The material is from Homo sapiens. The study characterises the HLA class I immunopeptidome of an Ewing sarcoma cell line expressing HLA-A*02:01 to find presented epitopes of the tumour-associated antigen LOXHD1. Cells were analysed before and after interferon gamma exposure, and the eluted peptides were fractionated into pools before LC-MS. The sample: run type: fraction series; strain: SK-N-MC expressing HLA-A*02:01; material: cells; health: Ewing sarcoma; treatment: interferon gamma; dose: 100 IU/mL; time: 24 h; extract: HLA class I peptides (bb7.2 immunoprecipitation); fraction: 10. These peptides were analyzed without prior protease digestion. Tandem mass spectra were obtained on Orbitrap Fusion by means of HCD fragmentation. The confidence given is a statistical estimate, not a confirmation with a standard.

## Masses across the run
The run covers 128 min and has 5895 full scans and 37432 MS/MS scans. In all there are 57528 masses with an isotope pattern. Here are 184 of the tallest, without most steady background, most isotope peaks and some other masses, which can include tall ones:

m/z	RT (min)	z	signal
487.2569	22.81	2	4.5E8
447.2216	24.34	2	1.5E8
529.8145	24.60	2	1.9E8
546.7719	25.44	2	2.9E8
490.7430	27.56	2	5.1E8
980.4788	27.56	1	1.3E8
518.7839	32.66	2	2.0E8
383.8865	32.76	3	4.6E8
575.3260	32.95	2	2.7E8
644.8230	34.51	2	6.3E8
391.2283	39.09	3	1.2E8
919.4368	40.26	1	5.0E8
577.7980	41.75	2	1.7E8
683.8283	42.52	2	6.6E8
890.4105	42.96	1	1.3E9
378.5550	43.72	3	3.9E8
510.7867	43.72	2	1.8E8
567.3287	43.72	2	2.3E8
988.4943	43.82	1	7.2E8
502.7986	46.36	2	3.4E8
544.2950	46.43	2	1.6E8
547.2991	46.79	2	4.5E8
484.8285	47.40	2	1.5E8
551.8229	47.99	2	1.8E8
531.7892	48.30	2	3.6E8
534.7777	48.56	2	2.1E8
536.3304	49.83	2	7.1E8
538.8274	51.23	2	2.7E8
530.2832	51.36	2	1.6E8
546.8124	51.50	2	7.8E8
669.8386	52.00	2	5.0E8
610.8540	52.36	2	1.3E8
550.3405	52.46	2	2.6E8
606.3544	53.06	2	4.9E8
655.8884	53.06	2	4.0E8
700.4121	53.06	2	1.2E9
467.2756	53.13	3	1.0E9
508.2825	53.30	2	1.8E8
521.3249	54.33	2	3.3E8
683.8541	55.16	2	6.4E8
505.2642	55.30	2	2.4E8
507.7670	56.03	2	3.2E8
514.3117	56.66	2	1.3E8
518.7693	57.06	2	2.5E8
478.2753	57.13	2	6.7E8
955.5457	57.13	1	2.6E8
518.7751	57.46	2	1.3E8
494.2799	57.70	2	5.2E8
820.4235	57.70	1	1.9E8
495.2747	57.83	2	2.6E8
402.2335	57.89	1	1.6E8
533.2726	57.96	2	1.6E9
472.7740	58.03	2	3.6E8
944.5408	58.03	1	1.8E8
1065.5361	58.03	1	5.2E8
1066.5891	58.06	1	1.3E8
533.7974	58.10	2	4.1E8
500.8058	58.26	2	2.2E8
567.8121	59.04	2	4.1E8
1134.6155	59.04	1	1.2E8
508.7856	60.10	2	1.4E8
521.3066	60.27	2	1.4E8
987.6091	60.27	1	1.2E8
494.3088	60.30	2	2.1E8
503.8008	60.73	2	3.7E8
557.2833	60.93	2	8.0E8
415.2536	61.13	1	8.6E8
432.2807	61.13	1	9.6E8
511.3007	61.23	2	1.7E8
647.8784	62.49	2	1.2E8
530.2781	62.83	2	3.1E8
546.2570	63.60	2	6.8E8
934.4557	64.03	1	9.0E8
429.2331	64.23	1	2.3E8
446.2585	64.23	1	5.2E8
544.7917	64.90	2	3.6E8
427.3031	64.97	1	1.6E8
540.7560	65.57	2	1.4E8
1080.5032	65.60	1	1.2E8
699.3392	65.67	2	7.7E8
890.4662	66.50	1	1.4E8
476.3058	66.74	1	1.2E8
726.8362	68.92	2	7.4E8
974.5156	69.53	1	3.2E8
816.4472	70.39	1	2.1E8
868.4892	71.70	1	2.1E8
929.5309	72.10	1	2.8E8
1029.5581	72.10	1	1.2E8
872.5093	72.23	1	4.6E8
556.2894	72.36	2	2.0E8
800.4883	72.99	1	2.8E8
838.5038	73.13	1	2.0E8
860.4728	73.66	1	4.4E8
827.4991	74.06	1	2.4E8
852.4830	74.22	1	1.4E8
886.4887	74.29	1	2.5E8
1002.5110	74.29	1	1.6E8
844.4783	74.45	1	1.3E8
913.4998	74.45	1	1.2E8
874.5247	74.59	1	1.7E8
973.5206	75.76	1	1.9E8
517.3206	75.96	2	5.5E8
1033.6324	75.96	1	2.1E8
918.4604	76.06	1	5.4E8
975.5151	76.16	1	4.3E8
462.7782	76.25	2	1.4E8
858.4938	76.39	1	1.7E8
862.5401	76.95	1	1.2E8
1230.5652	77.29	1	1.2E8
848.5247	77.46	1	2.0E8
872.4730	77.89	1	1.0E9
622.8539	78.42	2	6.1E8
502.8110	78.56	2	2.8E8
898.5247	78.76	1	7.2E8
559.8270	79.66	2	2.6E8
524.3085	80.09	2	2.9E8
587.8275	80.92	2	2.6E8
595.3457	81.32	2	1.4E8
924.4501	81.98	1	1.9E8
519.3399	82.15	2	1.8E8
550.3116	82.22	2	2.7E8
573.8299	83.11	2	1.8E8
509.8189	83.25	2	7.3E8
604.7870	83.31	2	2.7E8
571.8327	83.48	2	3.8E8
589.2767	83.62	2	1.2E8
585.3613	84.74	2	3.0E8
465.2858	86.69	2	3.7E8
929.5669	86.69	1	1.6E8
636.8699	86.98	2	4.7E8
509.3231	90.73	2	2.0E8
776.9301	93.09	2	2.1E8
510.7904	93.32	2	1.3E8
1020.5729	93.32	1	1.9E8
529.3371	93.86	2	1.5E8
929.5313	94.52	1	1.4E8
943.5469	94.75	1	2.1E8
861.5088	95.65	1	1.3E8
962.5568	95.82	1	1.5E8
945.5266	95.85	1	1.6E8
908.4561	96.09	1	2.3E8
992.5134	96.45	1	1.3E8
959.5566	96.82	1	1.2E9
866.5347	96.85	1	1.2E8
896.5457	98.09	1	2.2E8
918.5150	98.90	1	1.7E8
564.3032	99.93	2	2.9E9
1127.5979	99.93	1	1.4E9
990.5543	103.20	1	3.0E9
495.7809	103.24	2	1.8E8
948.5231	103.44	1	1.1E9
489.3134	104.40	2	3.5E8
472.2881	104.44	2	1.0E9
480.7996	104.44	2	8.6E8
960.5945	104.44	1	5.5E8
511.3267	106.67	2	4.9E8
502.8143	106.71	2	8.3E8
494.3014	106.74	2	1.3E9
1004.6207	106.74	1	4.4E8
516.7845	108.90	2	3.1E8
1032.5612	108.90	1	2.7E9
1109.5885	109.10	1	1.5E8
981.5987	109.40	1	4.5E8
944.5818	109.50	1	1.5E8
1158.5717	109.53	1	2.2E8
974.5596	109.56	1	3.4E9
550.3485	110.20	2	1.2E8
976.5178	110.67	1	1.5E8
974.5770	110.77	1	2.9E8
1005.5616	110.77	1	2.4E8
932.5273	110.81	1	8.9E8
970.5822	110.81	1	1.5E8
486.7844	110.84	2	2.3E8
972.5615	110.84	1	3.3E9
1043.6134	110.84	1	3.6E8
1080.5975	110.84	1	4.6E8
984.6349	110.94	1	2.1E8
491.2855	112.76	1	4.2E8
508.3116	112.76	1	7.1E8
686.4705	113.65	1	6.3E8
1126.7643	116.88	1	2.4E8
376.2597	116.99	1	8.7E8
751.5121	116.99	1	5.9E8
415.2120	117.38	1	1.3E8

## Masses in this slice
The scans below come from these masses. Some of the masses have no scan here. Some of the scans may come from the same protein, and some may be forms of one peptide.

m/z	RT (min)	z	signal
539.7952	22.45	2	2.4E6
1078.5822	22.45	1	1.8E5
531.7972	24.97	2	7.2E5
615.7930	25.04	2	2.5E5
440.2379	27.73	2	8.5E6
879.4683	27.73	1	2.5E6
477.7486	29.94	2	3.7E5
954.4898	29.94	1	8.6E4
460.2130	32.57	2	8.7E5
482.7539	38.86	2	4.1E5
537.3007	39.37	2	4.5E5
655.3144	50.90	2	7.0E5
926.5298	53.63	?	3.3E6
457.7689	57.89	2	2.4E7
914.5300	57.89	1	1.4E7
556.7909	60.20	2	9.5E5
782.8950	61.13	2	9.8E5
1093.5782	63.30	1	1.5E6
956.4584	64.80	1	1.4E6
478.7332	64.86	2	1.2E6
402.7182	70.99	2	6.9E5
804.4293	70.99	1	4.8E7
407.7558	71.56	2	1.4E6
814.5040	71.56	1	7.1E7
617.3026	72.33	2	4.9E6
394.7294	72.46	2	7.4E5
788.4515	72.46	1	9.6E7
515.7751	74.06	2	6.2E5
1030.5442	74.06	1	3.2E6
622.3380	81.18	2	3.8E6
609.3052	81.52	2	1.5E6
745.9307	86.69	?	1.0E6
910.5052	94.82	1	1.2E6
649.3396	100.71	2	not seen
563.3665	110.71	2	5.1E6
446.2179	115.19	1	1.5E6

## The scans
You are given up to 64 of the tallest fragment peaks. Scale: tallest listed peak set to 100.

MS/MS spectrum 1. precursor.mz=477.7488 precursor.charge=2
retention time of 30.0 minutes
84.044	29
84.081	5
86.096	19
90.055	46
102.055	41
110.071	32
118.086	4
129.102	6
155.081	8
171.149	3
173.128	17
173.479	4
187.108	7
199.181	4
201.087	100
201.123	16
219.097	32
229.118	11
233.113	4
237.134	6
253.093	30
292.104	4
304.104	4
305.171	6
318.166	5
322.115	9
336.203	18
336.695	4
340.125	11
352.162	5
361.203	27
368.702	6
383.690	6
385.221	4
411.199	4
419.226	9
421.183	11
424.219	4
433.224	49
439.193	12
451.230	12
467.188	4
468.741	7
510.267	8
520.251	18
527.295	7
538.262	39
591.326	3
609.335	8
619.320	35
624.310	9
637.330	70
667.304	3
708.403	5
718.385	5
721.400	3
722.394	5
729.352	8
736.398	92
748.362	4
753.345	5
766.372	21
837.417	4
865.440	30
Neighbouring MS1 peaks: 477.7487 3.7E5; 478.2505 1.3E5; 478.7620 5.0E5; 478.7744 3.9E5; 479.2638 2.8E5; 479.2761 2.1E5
ID: VVHDSVVEA
Conf.: 99%
Peak assignments: 84.044 is imm. E-H2O, 90.055 is y1, 102.055 is imm. E, 110.071 is imm. H, 171.149 is a2, 187.108 is internal SV, 201.087 is y2-H2O, 201.123 is internal VE-CO, 219.097 is y2, 229.118 is internal VE, 237.134 is internal VH, 253.093 is internal HD, 318.166 is y3, 322.115 is internal HDS-H2O, 336.203 is b3, 340.125 is internal HDS, 352.162 is internal VHD, 368.702 is b7^2+, 424.219 is b8-H2O^2+, 433.224 is b8^2+, 439.193 is internal VHDS, 451.230 is b4, 468.741 is precursor-H2O^2+, 510.267 is a5, 520.251 is b5-H2O, 538.262 is b5, 609.335 is a6, 619.320 is b6-H2O, 637.330 is b6, 708.403 is a7, 718.385 is b7-H2O, 736.398 is b7, 837.417 is y8-H2O, 865.440 is b8

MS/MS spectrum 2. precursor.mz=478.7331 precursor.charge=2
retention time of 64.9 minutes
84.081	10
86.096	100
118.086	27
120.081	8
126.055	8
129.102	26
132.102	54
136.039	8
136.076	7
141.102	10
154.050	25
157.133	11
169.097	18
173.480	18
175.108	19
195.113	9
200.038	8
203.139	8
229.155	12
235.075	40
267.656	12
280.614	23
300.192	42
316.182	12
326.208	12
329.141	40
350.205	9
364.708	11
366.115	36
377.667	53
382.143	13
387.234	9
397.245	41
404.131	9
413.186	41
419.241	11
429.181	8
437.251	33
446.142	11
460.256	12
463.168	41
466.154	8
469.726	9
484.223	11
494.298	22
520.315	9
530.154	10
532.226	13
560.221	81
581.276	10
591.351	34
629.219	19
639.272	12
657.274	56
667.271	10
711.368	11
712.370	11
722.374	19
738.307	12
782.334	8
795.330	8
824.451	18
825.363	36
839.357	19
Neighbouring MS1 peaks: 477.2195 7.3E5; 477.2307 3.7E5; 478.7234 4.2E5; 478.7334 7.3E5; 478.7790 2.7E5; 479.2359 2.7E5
ID: SM[+15.9949]MPPPPAL
Conf.: 95%
Peak assignments: 86.096 is imm. L/I, 132.102 is y1, 141.102 is internal PA-CO, 169.097 is internal PA, 195.113 is internal PP, 203.139 is y2, 235.075 is b2, 300.192 is y3, 366.115 is b3, 397.245 is y4, 460.256 is internal PPPPA, 463.168 is b4, 469.726 is precursor-H2O^2+, 494.298 is y5, 532.226 is a5, 560.221 is b5, 591.351 is y6, 657.274 is b6, 825.363 is b8

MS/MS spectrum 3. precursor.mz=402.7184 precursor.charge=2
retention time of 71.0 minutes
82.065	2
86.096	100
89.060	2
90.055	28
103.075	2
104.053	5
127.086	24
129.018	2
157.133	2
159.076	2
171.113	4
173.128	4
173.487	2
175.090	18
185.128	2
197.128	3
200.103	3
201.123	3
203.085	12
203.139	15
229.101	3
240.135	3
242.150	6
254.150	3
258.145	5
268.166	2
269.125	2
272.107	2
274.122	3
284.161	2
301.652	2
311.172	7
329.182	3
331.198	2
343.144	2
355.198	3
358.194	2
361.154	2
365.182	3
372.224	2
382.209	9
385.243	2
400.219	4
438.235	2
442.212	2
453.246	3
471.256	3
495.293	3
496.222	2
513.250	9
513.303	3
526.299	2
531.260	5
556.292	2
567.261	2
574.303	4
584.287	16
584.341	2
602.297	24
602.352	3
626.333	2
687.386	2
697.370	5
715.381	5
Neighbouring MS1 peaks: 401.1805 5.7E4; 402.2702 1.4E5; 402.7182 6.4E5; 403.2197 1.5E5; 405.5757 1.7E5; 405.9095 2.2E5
ID: AMASLGALA
Conf.: 99%
Peak assignments: 86.096 is imm. L/I, 90.055 is y1, 104.053 is imm. M, 159.076 is internal AS, 171.113 is internal LG, 173.128 is internal SL-CO, 175.090 is a2, 185.128 is y2-H2O, 201.123 is internal SL, 203.085 is b2, 203.139 is y2, 240.135 is internal SLG-H2O, 242.150 is internal LGA, 258.145 is internal SLG, 274.122 is b3, 329.182 is internal ASLG, 331.198 is y4, 343.144 is b4-H2O, 361.154 is b4, 513.250 is b6-H2O, 513.303 is y6-H2O, 531.260 is b6, 574.303 is a7, 584.287 is b7-H2O, 584.341 is y7-H2O, 602.297 is b7, 602.352 is y7, 687.386 is a8, 697.370 is b8-H2O, 715.381 is b8

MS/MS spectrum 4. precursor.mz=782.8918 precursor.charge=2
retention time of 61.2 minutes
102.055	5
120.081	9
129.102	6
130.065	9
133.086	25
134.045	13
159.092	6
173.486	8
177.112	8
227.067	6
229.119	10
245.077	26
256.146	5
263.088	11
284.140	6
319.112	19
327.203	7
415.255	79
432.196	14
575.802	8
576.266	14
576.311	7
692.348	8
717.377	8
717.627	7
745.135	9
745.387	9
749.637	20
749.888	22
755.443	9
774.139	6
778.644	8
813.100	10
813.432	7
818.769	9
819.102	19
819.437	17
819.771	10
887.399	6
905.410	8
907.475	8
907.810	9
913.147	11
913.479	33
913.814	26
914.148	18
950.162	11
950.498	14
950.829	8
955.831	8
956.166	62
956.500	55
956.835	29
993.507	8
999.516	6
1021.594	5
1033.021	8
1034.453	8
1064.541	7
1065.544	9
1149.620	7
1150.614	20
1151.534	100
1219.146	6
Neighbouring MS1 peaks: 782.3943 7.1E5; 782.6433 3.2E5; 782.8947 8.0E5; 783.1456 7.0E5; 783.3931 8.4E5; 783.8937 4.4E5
ID: no confident match

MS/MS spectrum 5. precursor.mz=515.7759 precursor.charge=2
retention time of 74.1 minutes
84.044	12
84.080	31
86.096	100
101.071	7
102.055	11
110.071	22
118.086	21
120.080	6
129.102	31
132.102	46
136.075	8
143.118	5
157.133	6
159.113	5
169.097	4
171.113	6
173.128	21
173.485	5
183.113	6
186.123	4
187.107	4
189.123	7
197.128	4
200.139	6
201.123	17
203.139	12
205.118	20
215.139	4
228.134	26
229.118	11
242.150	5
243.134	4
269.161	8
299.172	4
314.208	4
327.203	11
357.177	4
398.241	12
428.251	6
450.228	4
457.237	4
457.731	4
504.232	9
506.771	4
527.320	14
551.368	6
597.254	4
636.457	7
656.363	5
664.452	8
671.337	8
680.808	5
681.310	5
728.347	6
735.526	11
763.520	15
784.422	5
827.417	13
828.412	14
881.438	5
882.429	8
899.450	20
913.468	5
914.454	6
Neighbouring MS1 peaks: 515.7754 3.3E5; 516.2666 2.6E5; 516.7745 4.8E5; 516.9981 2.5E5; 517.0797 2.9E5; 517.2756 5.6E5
ID: TVLNVEGDAL
Conf.: 99%
Peak assignments: 84.044 is imm. E-H2O, 86.096 is imm. L/I, 102.055 is imm. E, 132.102 is y1, 173.128 is a2, 183.113 is b2-H2O, 200.139 is internal LN-CO, 201.123 is b2, 203.139 is y2, 228.134 is internal LN, 229.118 is internal VE, 314.208 is b3, 327.203 is internal VLN, 357.177 is y4-H2O, 428.251 is b4, 504.232 is y5, 506.771 is precursor-H2O^2+, 527.320 is b5, 656.363 is b6, 828.412 is b8, 881.438 is b9-H2O, 882.429 is b9-NH3, 899.450 is b9

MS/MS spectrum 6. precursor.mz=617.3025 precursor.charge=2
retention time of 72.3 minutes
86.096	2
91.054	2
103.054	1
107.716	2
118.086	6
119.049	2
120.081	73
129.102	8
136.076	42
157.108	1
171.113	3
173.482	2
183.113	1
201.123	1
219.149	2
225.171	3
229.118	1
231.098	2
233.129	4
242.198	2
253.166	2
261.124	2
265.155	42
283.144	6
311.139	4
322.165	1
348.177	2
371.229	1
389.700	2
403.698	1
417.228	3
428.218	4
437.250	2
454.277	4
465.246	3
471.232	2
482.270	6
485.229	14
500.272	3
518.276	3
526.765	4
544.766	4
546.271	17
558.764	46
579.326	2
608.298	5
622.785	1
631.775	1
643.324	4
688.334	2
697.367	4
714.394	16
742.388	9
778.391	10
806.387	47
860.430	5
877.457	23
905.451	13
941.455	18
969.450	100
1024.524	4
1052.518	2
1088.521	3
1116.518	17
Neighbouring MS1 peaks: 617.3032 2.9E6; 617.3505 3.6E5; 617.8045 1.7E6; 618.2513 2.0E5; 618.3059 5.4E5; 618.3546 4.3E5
ID: RLM[+15.9949]EPYYFV
Conf.: 99%
Peak assignments: 86.096 is imm. L/I, 118.086 is y1, 120.081 is imm. F, 136.076 is imm. Y, 233.129 is internal PY-CO, 242.198 is a2, 253.166 is b2-NH3, 261.124 is internal PY, 265.155 is y2, 283.144 is internal YF-CO, 311.139 is internal YF, 322.165 is b5^2+, 403.698 is b6^2+, 417.228 is b3, 428.218 is y3, 482.270 is b4-CH4SO, 485.229 is b7^2+, 518.276 is a4, 546.271 is b4, 558.764 is b8^2+, 579.326 is b5-CH4SO, 608.298 is precursor-H2O^2+, 643.324 is b5, 688.334 is y5, 742.388 is b6-CH4SO, 778.391 is a6, 806.387 is b6, 905.451 is b7-CH4SO, 941.455 is a7, 969.450 is b7, 1052.518 is b8-CH4SO, 1088.521 is a8, 1116.518 is b8

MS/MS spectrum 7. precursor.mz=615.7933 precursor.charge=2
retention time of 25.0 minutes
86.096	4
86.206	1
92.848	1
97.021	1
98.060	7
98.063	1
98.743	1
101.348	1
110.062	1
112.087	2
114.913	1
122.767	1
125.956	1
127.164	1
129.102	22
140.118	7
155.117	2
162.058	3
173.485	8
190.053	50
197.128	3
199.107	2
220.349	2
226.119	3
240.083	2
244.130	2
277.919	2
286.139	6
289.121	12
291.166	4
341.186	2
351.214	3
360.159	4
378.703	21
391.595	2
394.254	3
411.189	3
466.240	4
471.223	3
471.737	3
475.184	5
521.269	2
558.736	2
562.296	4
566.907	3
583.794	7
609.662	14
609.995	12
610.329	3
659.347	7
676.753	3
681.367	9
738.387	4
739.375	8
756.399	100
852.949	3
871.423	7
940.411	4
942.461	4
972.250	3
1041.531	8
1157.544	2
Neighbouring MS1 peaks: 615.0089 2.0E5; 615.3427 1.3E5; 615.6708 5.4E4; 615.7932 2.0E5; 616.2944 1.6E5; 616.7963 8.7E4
ID: [+42.0106]-M[+15.9949]VADPPRDSKG
Conf.: 99%
Peak assignments: 112.087 is imm. R-NH3, 162.058 is a1, 190.053 is b1, 286.139 is internal VAD, 289.121 is b2, 291.166 is y3, 351.214 is internal PPR, 360.159 is b3, 378.703 is y7^2+, 411.189 is b4-CH4SO, 466.240 is internal DPPR, 471.737 is y9^2+, 475.184 is b4, 521.269 is y10^2+, 562.296 is y5, 583.794 is precursor-CH4SO^2+, 659.347 is y6, 681.367 is internal PPRDSK, 738.387 is y7-H2O, 739.375 is y7-NH3, 756.399 is y7, 871.423 is y8, 940.411 is b8, 942.461 is y9, 1041.531 is y10

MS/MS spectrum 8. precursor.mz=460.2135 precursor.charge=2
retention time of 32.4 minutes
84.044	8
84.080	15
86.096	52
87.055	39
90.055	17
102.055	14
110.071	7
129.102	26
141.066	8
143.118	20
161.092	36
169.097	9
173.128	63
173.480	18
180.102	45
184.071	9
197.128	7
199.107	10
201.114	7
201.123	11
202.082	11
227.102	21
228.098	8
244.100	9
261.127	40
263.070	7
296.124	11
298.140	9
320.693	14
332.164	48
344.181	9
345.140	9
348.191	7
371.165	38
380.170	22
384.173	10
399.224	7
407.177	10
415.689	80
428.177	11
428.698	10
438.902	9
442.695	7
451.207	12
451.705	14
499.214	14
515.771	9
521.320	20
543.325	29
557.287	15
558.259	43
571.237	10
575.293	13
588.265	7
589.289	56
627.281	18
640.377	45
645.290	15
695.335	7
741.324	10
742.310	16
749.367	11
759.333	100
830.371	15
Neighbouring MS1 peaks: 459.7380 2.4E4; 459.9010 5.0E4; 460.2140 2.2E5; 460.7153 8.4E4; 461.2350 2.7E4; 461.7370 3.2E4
ID: LM[+15.9949]APESNAA
Conf.: 99%
Peak assignments: 84.044 is imm. E-H2O, 86.096 is imm. L/I, 87.055 is imm. N, 90.055 is y1, 102.055 is imm. E, 161.092 is y2, 197.128 is b2-CH4SO, 261.127 is b2, 298.140 is internal APE, 332.164 is b3, 345.140 is y4-NH3, 428.177 is internal PESN, 451.207 is precursor-H2O^2+, 451.705 is precursor-NH3^2+, 499.214 is internal PESNA, 558.259 is b5, 571.237 is y6-NH3, 588.265 is y6, 627.281 is b6-H2O, 645.290 is b6, 695.335 is b7-CH4SO, 741.324 is b7-H2O, 742.310 is b7-NH3, 759.333 is b7, 830.371 is b8

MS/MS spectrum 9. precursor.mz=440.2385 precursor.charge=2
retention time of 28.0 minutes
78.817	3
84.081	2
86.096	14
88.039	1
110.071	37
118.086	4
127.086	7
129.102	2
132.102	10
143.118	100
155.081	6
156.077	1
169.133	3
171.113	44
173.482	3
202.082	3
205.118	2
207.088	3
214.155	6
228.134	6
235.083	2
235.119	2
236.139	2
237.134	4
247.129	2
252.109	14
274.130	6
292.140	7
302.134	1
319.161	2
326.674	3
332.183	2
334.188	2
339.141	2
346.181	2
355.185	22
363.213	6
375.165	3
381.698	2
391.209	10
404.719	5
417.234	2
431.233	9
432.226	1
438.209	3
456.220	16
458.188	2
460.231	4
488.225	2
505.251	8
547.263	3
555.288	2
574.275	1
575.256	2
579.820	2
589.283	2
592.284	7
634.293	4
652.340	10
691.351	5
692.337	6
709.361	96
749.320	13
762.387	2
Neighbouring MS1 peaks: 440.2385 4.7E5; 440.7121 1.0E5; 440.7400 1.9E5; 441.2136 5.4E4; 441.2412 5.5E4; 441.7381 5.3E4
ID: AVGPVHNSV
Conf.: 99%
Peak assignments: 110.071 is imm. H, 118.086 is y1, 127.086 is internal GP-CO, 143.118 is a2, 155.081 is internal GP, 171.113 is b2, 202.082 is internal NS, 205.118 is y2, 228.134 is b3, 237.134 is internal VH, 252.109 is internal HN, 302.134 is y3-NH3, 319.161 is y3, 326.674 is y6^2+, 334.188 is internal PVH, 339.141 is internal HNS, 346.181 is y7-H2O^2+, 355.185 is y7^2+, 381.698 is b8^2+, 391.209 is internal GPVH, 404.719 is y8^2+, 431.233 is precursor-H2O^2+, 438.209 is y4-H2O, 456.220 is y4, 555.288 is y5, 652.340 is y6, 691.351 is y7-H2O, 692.337 is y7-NH3, 709.361 is y7, 762.387 is b8

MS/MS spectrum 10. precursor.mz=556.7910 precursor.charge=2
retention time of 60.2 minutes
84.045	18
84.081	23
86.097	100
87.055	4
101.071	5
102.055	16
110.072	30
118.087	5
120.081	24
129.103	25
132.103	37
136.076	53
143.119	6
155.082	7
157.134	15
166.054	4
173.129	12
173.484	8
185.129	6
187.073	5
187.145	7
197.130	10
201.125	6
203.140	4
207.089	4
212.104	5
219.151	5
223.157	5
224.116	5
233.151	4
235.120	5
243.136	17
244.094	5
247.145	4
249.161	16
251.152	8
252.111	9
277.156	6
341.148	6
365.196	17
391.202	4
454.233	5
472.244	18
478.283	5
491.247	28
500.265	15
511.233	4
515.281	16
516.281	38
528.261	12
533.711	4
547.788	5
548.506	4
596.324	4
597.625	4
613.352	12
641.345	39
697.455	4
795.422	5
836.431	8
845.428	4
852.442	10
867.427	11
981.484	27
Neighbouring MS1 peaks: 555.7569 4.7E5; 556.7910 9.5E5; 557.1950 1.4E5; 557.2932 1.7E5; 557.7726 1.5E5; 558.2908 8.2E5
ID: YLNHLPGGEL
Conf.: 99%
Peak assignments: 84.045 is imm. E-H2O, 86.097 is imm. L/I, 87.055 is imm. N, 102.055 is imm. E, 110.072 is imm. H, 132.103 is y1, 136.076 is imm. Y, 155.082 is internal PG, 187.073 is internal GE, 212.104 is internal PGG, 223.157 is internal HL-CO, 224.116 is internal NH-CO, 243.136 is y2-H2O, 244.094 is internal GGE, 249.161 is a2, 251.152 is internal HL, 252.111 is internal NH, 277.156 is b2, 341.148 is internal PGGE, 365.196 is internal LNH, 391.202 is b3, 454.233 is y5-H2O, 472.244 is y5, 478.283 is internal LNHL, 491.247 is b9^2+, 500.265 is a4, 511.233 is b4-NH3, 528.261 is b4, 547.788 is precursor-H2O^2+, 613.352 is a5, 641.345 is b5, 795.422 is b7, 836.431 is y8, 852.442 is b8, 981.484 is b9

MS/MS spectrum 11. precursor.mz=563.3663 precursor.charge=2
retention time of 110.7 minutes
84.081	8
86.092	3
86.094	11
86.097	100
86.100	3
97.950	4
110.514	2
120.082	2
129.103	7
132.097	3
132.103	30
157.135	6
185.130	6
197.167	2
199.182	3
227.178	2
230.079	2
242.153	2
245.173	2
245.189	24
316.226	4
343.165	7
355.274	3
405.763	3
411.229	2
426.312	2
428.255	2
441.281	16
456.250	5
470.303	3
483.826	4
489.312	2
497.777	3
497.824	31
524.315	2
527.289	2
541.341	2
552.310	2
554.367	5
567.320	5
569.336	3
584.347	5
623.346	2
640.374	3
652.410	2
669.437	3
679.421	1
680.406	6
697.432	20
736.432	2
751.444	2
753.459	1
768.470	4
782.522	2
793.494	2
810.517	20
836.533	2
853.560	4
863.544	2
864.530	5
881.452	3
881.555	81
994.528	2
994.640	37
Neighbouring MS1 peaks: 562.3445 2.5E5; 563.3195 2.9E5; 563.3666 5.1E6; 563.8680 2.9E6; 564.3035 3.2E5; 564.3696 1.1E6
ID: KLLDNLLALI
Conf.: 99%
Peak assignments: 84.081 is imm. K-NH3, 86.097 is imm. L/I, 132.103 is y1, 157.135 is internal LA-CO, 185.130 is internal LA, 227.178 is y2-H2O, 230.079 is internal DN, 245.189 is y2, 316.226 is y3, 343.165 is internal LDN, 355.274 is b3, 405.763 is b7^2+, 441.281 is b8^2+, 456.250 is internal LLDN, 470.303 is b4, 489.312 is b9-NH3^2+, 497.824 is b9^2+, 554.367 is precursor-H2O^2+, 567.320 is b5-NH3, 584.347 is b5, 669.437 is a6, 679.421 is b6-H2O, 680.406 is b6-NH3, 697.432 is b6, 753.459 is y7-H2O, 782.522 is a7, 793.494 is b7-NH3, 810.517 is b7, 853.560 is a8, 863.544 is b8-H2O, 864.530 is b8-NH3, 881.555 is b8, 994.640 is b9

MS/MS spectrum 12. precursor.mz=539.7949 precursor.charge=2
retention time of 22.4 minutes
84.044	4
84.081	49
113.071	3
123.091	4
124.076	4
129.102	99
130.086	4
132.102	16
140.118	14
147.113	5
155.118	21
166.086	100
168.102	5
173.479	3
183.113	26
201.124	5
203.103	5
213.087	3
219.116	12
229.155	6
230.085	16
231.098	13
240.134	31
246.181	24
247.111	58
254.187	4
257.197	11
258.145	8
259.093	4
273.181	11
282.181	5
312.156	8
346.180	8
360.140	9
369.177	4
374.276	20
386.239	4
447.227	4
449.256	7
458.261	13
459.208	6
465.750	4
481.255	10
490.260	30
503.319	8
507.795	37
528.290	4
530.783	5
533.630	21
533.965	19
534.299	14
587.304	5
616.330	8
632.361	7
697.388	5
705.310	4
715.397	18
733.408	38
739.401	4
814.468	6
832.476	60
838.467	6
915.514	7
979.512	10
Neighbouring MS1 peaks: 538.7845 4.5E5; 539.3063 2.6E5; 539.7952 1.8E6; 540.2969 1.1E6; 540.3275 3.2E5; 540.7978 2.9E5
ID: VM[+15.9949]VTEEKKV
Conf.: 99%
Peak assignments: 84.044 is imm. E-H2O, 84.081 is imm. K-NH3, 183.113 is b2-CH4SO, 219.116 is a2, 229.155 is y2-NH3, 246.181 is y2, 247.111 is b2, 282.181 is b3-CH4SO, 346.180 is b3, 360.140 is internal TEE, 374.276 is y3, 386.239 is internal EKK, 447.227 is b4, 458.261 is y8-CH4SO^2+, 459.208 is internal VTEE, 481.255 is b8^2+, 490.260 is y8^2+, 503.319 is y4, 507.795 is precursor-CH4SO^2+, 632.361 is y5, 705.310 is b6, 715.397 is y6-H2O, 733.408 is y6, 814.468 is y7-H2O, 832.476 is y7, 915.514 is y8-CH4SO, 979.512 is y8

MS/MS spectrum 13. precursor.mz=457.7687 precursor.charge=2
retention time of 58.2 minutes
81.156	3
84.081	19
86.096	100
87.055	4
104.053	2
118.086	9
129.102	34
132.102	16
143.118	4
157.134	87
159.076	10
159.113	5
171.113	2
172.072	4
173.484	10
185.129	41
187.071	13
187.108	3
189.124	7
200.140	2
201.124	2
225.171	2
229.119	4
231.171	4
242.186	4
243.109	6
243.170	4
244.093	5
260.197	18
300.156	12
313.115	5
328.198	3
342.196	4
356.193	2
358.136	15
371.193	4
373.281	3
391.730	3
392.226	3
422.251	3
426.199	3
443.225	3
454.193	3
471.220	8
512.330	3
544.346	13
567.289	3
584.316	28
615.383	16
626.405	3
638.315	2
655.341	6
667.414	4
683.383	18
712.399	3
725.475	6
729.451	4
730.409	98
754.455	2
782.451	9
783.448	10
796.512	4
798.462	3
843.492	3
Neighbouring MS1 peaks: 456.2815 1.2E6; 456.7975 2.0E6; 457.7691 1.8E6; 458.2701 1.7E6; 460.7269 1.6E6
ID: ALDAGNIKL
Conf.: 99%
Peak assignments: 84.081 is imm. K-NH3, 86.096 is imm. L/I, 87.055 is imm. N, 132.102 is y1, 157.134 is a2, 159.076 is internal DA-CO, 172.072 is internal GN, 185.129 is b2, 187.071 is internal DA, 201.124 is internal LD-CO, 229.119 is internal LD, 242.186 is y2-H2O, 243.109 is internal AGN, 243.170 is y2-NH3, 244.093 is internal DAG, 260.197 is y2, 300.156 is b3, 356.193 is internal AGNI, 358.136 is internal DAGN, 371.193 is b4, 373.281 is y3, 392.226 is b8^2+, 422.251 is y8^2+, 544.346 is y5, 615.383 is y6, 638.315 is b7-NH3, 655.341 is b7, 712.399 is y7-H2O, 730.409 is y7, 843.492 is y8

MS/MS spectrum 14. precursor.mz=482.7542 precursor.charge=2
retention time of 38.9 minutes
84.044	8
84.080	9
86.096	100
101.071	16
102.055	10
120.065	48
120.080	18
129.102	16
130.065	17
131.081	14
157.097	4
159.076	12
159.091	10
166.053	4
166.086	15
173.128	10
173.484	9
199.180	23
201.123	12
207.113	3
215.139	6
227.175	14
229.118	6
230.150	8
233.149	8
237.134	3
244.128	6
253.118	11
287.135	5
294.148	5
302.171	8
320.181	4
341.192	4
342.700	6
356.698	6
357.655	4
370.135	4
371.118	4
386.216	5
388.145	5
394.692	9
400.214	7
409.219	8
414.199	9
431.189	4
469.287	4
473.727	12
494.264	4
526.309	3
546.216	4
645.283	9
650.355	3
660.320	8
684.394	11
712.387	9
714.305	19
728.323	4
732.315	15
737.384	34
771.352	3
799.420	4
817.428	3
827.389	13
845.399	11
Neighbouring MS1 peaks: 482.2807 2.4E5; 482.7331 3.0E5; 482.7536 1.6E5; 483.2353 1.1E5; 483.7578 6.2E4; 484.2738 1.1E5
ID: SPRKGWSF
Conf.: 80%
Peak assignments: 84.080 is imm. K-NH3, 120.080 is imm. F, 157.097 is a2, 159.091 is imm. W, 166.086 is y1, 253.118 is y2, 341.192 is b3, 356.698 is b6^2+, 400.214 is b7^2+, 469.287 is b4, 526.309 is b5, 684.394 is a6, 712.387 is b6, 799.420 is b7
Apparently also in the isolation window: SAQGSDVSLT (2+, m/z 482.73): 120.065 is y1, 159.076 is b2, 233.149 is y2, 287.135 is b3, 320.181 is y3, 431.189 is b5, 546.216 is b6, 645.283 is b7, 732.315 is b8, 845.399 is b9

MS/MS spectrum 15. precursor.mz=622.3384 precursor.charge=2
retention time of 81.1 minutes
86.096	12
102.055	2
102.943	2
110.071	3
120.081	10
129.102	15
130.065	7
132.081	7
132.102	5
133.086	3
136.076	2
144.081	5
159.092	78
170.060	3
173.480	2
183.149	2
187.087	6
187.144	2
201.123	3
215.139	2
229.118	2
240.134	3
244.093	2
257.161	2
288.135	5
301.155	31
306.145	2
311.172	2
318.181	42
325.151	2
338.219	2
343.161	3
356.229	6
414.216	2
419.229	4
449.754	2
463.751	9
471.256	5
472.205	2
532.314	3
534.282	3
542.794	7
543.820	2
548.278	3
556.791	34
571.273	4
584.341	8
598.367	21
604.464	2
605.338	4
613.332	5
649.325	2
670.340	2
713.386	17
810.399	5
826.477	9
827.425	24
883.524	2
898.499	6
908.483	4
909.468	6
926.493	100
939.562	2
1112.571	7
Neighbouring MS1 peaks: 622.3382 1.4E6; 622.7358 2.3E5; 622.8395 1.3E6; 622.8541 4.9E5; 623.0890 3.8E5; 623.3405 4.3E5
ID: KQVDLENVWL
Conf.: 99%
Peak assignments: 86.096 is imm. L/I, 102.055 is imm. E, 132.102 is y1, 159.092 is imm. W, 201.123 is internal DL-CO, 229.118 is internal DL, 240.134 is b2-NH3, 244.093 is internal EN, 257.161 is b2, 318.181 is y2, 338.219 is b3-H2O, 343.161 is internal QVD, 356.229 is b3, 414.216 is b7^2+, 463.751 is b8^2+, 471.256 is b4, 472.205 is internal DLEN, 548.278 is b9-NH3^2+, 556.791 is b9^2+, 584.341 is b5, 613.332 is precursor-H2O^2+, 713.386 is b6, 810.399 is b7-NH3, 827.425 is b7, 898.499 is a8, 908.483 is b8-H2O, 909.468 is b8-NH3, 926.493 is b8, 1112.571 is b9

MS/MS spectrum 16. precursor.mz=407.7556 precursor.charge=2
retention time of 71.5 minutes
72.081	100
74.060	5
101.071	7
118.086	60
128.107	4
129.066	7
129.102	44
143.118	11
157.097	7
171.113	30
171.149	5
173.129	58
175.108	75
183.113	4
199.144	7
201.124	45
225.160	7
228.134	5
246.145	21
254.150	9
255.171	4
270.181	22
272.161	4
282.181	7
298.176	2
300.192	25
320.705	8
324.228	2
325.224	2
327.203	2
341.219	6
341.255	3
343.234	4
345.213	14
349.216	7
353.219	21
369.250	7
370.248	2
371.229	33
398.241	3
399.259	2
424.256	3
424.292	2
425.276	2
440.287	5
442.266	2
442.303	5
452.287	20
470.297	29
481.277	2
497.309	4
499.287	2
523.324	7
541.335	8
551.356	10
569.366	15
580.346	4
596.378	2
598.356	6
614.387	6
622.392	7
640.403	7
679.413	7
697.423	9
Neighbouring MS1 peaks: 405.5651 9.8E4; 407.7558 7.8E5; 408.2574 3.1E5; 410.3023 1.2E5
ID: TVVAVVAGV
Conf.: 99%
Peak assignments: 72.081 is imm. V, 74.060 is a1, 101.071 is internal AG-CO, 118.086 is y1, 129.066 is internal AG, 143.118 is internal VA-CO, 157.097 is y2-H2O, 171.113 is internal VA, 171.149 is internal VV-CO, 173.129 is a2, 175.108 is y2, 183.113 is b2-H2O, 199.144 is internal VV, 201.124 is b2, 228.134 is y3-H2O, 246.145 is y3, 270.181 is internal VVA, 282.181 is b3-H2O, 300.192 is b3, 327.203 is y4-H2O, 341.219 is internal AVVA, 343.234 is a4, 345.213 is y4, 353.219 is b4-H2O, 369.250 is internal VVAV, 371.229 is b4, 442.303 is a5, 452.287 is b5-H2O, 470.297 is b5, 551.356 is b6-H2O, 569.366 is b6, 614.387 is y7, 622.392 is b7-H2O, 640.403 is b7, 679.413 is b8-H2O, 697.423 is b8

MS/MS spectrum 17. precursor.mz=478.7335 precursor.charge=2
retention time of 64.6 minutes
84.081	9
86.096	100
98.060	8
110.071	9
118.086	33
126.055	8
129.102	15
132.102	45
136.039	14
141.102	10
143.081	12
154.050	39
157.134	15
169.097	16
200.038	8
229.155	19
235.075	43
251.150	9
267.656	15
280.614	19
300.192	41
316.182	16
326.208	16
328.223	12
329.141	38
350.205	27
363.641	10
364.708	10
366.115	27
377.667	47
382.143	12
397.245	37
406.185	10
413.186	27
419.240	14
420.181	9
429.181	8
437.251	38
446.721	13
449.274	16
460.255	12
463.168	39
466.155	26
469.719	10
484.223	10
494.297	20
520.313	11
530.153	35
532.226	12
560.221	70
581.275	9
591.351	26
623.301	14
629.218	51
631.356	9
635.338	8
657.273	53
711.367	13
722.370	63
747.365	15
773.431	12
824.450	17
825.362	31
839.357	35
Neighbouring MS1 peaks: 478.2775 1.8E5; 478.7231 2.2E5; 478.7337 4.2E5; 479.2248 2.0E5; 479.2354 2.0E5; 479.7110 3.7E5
The same precursor as scan 2 and at about the same time. The peaks in common include scan 2's b5, b6, b8, y1, y3, y4, y5 and y6.
ID: SM[+15.9949]MPPPPAL
Conf.: 98%
Peak assignments: 86.096 is imm. L/I, 132.102 is y1, 235.075 is b2, 300.192 is y3, 366.115 is b3, 397.245 is y4, 460.255 is internal PPPPA, 463.168 is b4, 494.297 is y5, 532.226 is a5, 560.221 is b5, 591.351 is y6, 657.273 is b6, 825.362 is b8

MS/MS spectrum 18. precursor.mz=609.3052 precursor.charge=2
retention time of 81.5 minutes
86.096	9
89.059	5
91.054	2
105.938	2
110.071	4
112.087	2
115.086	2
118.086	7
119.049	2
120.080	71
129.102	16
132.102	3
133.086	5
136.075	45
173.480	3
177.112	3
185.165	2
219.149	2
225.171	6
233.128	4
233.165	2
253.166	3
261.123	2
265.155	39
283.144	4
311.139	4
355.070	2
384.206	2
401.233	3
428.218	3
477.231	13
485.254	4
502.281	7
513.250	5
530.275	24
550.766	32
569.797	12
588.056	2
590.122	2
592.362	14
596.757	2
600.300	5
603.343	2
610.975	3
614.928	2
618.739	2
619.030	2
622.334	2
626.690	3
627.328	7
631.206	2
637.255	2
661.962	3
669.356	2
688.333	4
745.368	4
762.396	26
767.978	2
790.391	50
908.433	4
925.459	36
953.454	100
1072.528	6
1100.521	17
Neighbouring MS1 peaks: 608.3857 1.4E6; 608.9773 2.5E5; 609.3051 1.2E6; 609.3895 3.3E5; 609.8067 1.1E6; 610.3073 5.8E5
Compared with scan 6, the neutral mass is about 15.99 Da lighter. Recurring here: that scan's y1, y2, y3 and y5. Shifted by that mass: that scan's b3 to 401.233, b4 to 530.275, b5 to 627.328, b6 to 790.391, b7 to 953.454.
ID: RLMEPYYFV
Conf.: 99%
Peak assignments: 86.096 is imm. L/I, 112.087 is imm. R-NH3, 118.086 is y1, 120.080 is imm. F, 136.075 is imm. Y, 233.128 is internal PY-CO, 253.166 is b2-NH3, 261.123 is internal PY, 265.155 is y2, 283.144 is internal YF-CO, 311.139 is internal YF, 384.206 is b3-NH3, 401.233 is b3, 428.218 is y3, 477.231 is b7^2+, 502.281 is a4, 513.250 is b4-NH3, 530.275 is b4, 550.766 is b8^2+, 600.300 is precursor-H2O^2+, 627.328 is b5, 688.333 is y5, 762.396 is a6, 790.391 is b6, 925.459 is a7, 953.454 is b7, 1072.528 is a8, 1100.521 is b8

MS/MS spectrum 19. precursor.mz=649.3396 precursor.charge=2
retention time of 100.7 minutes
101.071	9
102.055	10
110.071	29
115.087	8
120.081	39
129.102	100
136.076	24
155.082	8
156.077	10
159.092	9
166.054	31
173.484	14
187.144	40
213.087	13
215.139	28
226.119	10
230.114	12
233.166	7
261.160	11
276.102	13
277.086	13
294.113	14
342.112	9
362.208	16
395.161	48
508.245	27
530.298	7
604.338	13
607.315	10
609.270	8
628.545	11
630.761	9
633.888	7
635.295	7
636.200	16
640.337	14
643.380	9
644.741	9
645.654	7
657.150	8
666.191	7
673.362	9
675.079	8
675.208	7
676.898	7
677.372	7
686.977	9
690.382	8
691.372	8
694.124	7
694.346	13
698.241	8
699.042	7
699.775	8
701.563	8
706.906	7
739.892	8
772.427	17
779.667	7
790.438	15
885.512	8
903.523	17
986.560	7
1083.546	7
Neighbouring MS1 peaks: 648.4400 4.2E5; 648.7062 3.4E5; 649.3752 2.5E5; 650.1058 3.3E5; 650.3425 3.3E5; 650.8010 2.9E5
ID: TLFLESVITQM[+15.9949]
Conf.: 99%
Peak assignments: 101.071 is imm. Q, 102.055 is imm. E, 120.081 is imm. F, 166.054 is y1, 187.144 is a2, 215.139 is b2, 230.114 is y2-CH4SO, 233.166 is internal LF-CO, 261.160 is internal LF, 276.102 is y2-H2O, 277.086 is y2-NH3, 294.113 is y2, 362.208 is b3, 395.161 is y3, 508.245 is y4, 604.338 is b5, 607.315 is y5, 640.337 is precursor-H2O^2+, 673.362 is b6-H2O, 691.372 is b6, 694.346 is y6, 772.427 is b7-H2O, 790.438 is b7, 885.512 is b8-H2O, 903.523 is b8, 986.560 is b9-H2O, 1083.546 is y9

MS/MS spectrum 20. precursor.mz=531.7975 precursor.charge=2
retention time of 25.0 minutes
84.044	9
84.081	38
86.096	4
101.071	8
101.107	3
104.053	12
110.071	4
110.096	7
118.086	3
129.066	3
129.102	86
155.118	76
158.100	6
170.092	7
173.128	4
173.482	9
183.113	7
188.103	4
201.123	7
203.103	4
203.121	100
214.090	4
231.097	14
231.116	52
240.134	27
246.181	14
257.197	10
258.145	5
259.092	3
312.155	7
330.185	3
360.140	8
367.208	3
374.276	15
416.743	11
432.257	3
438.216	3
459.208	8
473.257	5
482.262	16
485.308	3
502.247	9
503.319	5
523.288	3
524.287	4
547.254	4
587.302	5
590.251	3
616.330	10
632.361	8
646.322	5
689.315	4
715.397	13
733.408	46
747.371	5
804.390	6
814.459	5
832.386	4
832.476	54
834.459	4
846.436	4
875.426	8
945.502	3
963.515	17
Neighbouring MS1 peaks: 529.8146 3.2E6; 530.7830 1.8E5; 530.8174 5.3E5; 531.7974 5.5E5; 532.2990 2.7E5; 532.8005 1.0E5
Relative to scan 12, this peptide measures about 15.99 Da lighter. Shared peaks include scan 12's y2, y3, y4, y5, y6 and y7. Shifted by that mass, divided by the ion's charge: scan 12's b2 to 231.116, b3 to 330.185, b6 to 689.315, b8^2+ to 473.257, y8 to 963.515.
ID: VMVTEEKKV
Conf.: 99%
Peak assignments: 84.044 is imm. E-H2O, 84.081 is imm. K-NH3, 101.107 is imm. K, 104.053 is imm. M, 118.086 is y1, 173.128 is internal VT-CO, 183.113 is internal VT-H2O, 201.123 is internal VT, 203.103 is internal TE-CO, 203.121 is a2, 231.097 is internal TE, 231.116 is b2, 240.134 is internal EK-H2O, 246.181 is y2, 257.197 is internal KK, 258.145 is internal EK, 259.092 is internal EE, 330.185 is b3, 360.140 is internal TEE, 367.208 is y6^2+, 374.276 is y3, 416.743 is y7^2+, 459.208 is internal VTEE, 473.257 is b8^2+, 482.262 is y8^2+, 485.308 is y4-H2O, 503.319 is y4, 523.288 is precursor-NH3^2+, 632.361 is y5, 689.315 is b6, 715.397 is y6-H2O, 733.408 is y6, 814.459 is y7-H2O, 832.476 is y7, 945.502 is b8, 963.515 is y8

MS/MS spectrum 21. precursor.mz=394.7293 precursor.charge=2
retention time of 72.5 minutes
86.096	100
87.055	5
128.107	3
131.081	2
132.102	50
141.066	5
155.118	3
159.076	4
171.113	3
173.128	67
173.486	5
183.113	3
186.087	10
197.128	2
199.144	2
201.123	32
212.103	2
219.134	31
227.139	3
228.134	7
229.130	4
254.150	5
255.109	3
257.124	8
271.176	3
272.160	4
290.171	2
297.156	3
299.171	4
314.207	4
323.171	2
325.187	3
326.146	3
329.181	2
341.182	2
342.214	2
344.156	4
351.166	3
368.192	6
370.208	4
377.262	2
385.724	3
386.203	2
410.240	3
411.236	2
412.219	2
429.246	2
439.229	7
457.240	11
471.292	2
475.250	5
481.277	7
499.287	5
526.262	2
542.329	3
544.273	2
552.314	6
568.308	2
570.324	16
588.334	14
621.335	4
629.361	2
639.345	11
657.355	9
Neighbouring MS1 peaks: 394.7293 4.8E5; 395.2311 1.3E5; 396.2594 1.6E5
ID: SLIGGAASL
Conf.: 98%
Peak assignments: 86.096 is imm. L/I, 131.081 is internal AS-CO, 132.102 is y1, 141.066 is internal AS-H2O, 159.076 is internal AS, 171.113 is internal IG, 173.128 is a2, 183.113 is b2-H2O, 186.087 is internal GGA, 201.123 is b2, 219.134 is y2, 228.134 is internal IGG, 257.124 is internal GGAA, 272.160 is y3-H2O, 290.171 is y3, 299.171 is internal IGGA, 314.207 is b3, 385.724 is precursor-H2O^2+, 410.240 is b5-H2O, 457.240 is y6-H2O, 471.292 is a6, 475.250 is y6, 481.277 is b6-H2O, 499.287 is b6, 542.329 is a7, 552.314 is b7-H2O, 570.324 is b7, 588.334 is y7, 629.361 is a8, 639.345 is b8-H2O, 657.355 is b8

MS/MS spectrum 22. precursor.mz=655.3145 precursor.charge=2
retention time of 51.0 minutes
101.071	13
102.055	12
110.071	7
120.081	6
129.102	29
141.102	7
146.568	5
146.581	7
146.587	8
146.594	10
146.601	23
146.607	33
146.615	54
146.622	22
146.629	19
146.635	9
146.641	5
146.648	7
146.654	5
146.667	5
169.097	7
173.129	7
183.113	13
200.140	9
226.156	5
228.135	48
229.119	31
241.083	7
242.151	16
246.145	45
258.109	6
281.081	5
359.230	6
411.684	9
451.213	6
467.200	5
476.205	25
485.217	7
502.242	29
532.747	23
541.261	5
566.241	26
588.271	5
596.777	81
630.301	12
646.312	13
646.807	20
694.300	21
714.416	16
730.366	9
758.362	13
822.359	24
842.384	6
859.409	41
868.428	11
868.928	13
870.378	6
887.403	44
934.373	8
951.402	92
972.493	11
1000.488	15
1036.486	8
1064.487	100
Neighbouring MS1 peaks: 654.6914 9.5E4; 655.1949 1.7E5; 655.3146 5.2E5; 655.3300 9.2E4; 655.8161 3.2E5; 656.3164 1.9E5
ID: RM[+15.9949]FDQQEIQV
Conf.: 99%
Peak assignments: 101.071 is imm. Q, 102.055 is imm. E, 120.081 is imm. F, 228.135 is y2-H2O, 229.119 is y2-NH3, 242.151 is internal IQ, 246.145 is y2, 258.109 is internal QE, 359.230 is y3, 411.684 is b6^2+, 451.213 is b3, 467.200 is b7-H2O^2+, 476.205 is b7^2+, 502.242 is b4-CH4SO, 532.747 is b8^2+, 566.241 is b4, 596.777 is b9^2+, 630.301 is b5-CH4SO, 646.312 is precursor-H2O^2+, 646.807 is precursor-NH3^2+, 694.300 is b5, 758.362 is b6-CH4SO, 822.359 is b6, 842.384 is y7-NH3, 887.403 is b7-CH4SO, 934.373 is b7-NH3, 951.402 is b7, 1000.488 is b8-CH4SO, 1036.486 is a8, 1064.487 is b8

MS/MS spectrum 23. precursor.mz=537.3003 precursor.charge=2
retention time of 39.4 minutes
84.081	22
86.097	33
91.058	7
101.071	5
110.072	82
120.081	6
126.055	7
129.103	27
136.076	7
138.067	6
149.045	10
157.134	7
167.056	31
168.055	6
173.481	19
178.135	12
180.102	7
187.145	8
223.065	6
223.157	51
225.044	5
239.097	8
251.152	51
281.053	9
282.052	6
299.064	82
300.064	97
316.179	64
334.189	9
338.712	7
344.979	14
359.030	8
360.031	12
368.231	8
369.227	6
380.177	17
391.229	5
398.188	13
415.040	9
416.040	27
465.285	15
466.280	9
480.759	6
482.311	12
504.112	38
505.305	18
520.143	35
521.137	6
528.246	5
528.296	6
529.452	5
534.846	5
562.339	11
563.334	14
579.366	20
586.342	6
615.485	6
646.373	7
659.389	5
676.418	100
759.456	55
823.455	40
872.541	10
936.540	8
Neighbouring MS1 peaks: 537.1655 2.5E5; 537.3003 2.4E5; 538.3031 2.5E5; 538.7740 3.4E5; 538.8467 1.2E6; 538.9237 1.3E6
ID: HLM[+15.9949]PPPPRL
Conf.: 99%
Peak assignments: 86.097 is imm. L/I, 110.072 is imm. H, 223.157 is a2, 251.152 is b2, 334.189 is b3-CH4SO, 338.712 is y6^2+, 368.231 is y3-NH3, 380.177 is b3-H2O, 398.188 is b3, 465.285 is y4-NH3, 482.311 is y4, 505.305 is precursor-CH4SO^2+, 528.296 is precursor-H2O^2+, 562.339 is y5-NH3, 579.366 is y5, 659.389 is y6-NH3, 676.418 is y6, 759.456 is y7-CH4SO, 823.455 is y7, 872.541 is y8-CH4SO, 936.540 is y8

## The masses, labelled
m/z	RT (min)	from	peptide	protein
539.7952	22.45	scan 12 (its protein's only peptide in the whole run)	VM[+15.9949]VTEEKKV	RNASEH2C (rests on one peptide)
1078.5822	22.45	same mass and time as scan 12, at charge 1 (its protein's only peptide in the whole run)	VM[+15.9949]VTEEKKV	RNASEH2C (rests on one peptide)
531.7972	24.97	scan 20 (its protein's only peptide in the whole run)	VMVTEEKKV	RNASEH2C (rests on one peptide)
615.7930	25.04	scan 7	[+42.0106]-M[+15.9949]VADPPRDSKG	SLC1A5
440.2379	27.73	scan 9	AVGPVHNSV	BIRC6
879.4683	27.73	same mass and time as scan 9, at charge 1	AVGPVHNSV	BIRC6
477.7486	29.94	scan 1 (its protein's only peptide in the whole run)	VVHDSVVEA	ZFX (rests on one peptide)
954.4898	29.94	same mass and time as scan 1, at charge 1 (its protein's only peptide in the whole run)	VVHDSVVEA	ZFX (rests on one peptide)
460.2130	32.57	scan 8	LM[+15.9949]APESNAA	HECTD4
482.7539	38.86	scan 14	SPRKGWSF (uncertain)	PLOD2, if the peptide is right
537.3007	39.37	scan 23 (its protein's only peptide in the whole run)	HLM[+15.9949]PPPPRL	CPSF7 (rests on one peptide)
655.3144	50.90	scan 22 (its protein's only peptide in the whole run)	RM[+15.9949]FDQQEIQV	UBE3C (rests on one peptide)
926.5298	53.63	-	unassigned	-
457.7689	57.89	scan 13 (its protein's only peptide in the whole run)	ALDAGNIKL	PRPF40B (rests on one peptide)
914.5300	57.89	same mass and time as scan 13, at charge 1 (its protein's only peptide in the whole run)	ALDAGNIKL	PRPF40B (rests on one peptide)
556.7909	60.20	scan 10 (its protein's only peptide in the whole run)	YLNHLPGGEL	TMEM101 (rests on one peptide)
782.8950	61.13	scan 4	unassigned	-
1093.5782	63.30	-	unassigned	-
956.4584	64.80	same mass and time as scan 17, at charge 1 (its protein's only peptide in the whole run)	SM[+15.9949]MPPPPAL	TCF7L2 (rests on one peptide)
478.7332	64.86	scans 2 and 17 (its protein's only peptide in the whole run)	SM[+15.9949]MPPPPAL	TCF7L2 (rests on one peptide)
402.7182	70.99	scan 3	AMASLGALA	SSR4
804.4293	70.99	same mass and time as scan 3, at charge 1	AMASLGALA	SSR4
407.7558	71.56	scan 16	TVVAVVAGV	SLC1A5
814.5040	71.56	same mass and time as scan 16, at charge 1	TVVAVVAGV	SLC1A5
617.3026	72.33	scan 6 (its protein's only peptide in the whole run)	RLM[+15.9949]EPYYFV	EFTUD2 (rests on one peptide)
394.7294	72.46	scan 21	SLIGGAASL	SLC1A5
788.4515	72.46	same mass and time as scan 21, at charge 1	SLIGGAASL	SLC1A5
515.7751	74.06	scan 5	TVLNVEGDAL	SLC1A5
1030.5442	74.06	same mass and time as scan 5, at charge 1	TVLNVEGDAL	SLC1A5
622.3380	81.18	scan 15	KQVDLENVWL	PLOD2
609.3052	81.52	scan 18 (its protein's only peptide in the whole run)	RLMEPYYFV	EFTUD2 (rests on one peptide)
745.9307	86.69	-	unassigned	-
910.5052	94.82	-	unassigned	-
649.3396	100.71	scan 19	TLFLESVITQM[+15.9949]	XPO5
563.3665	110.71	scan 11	KLLDNLLALI	XPO5
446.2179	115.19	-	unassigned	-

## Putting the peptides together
- Scans 5, 7, 16 and 21: 4 peptides of Neutral amino acid transporter B(0) (SLC1A5, Q15758). These scans cover residues 1-11, 58-66, 111-119 and 468-477 of its 541 residues.
- Scans 11 and 19: 2 peptides of Exportin-5 (XPO5, Q9HAV4). These scans cover residues 507-517 and 771-780 of its 1204 residues.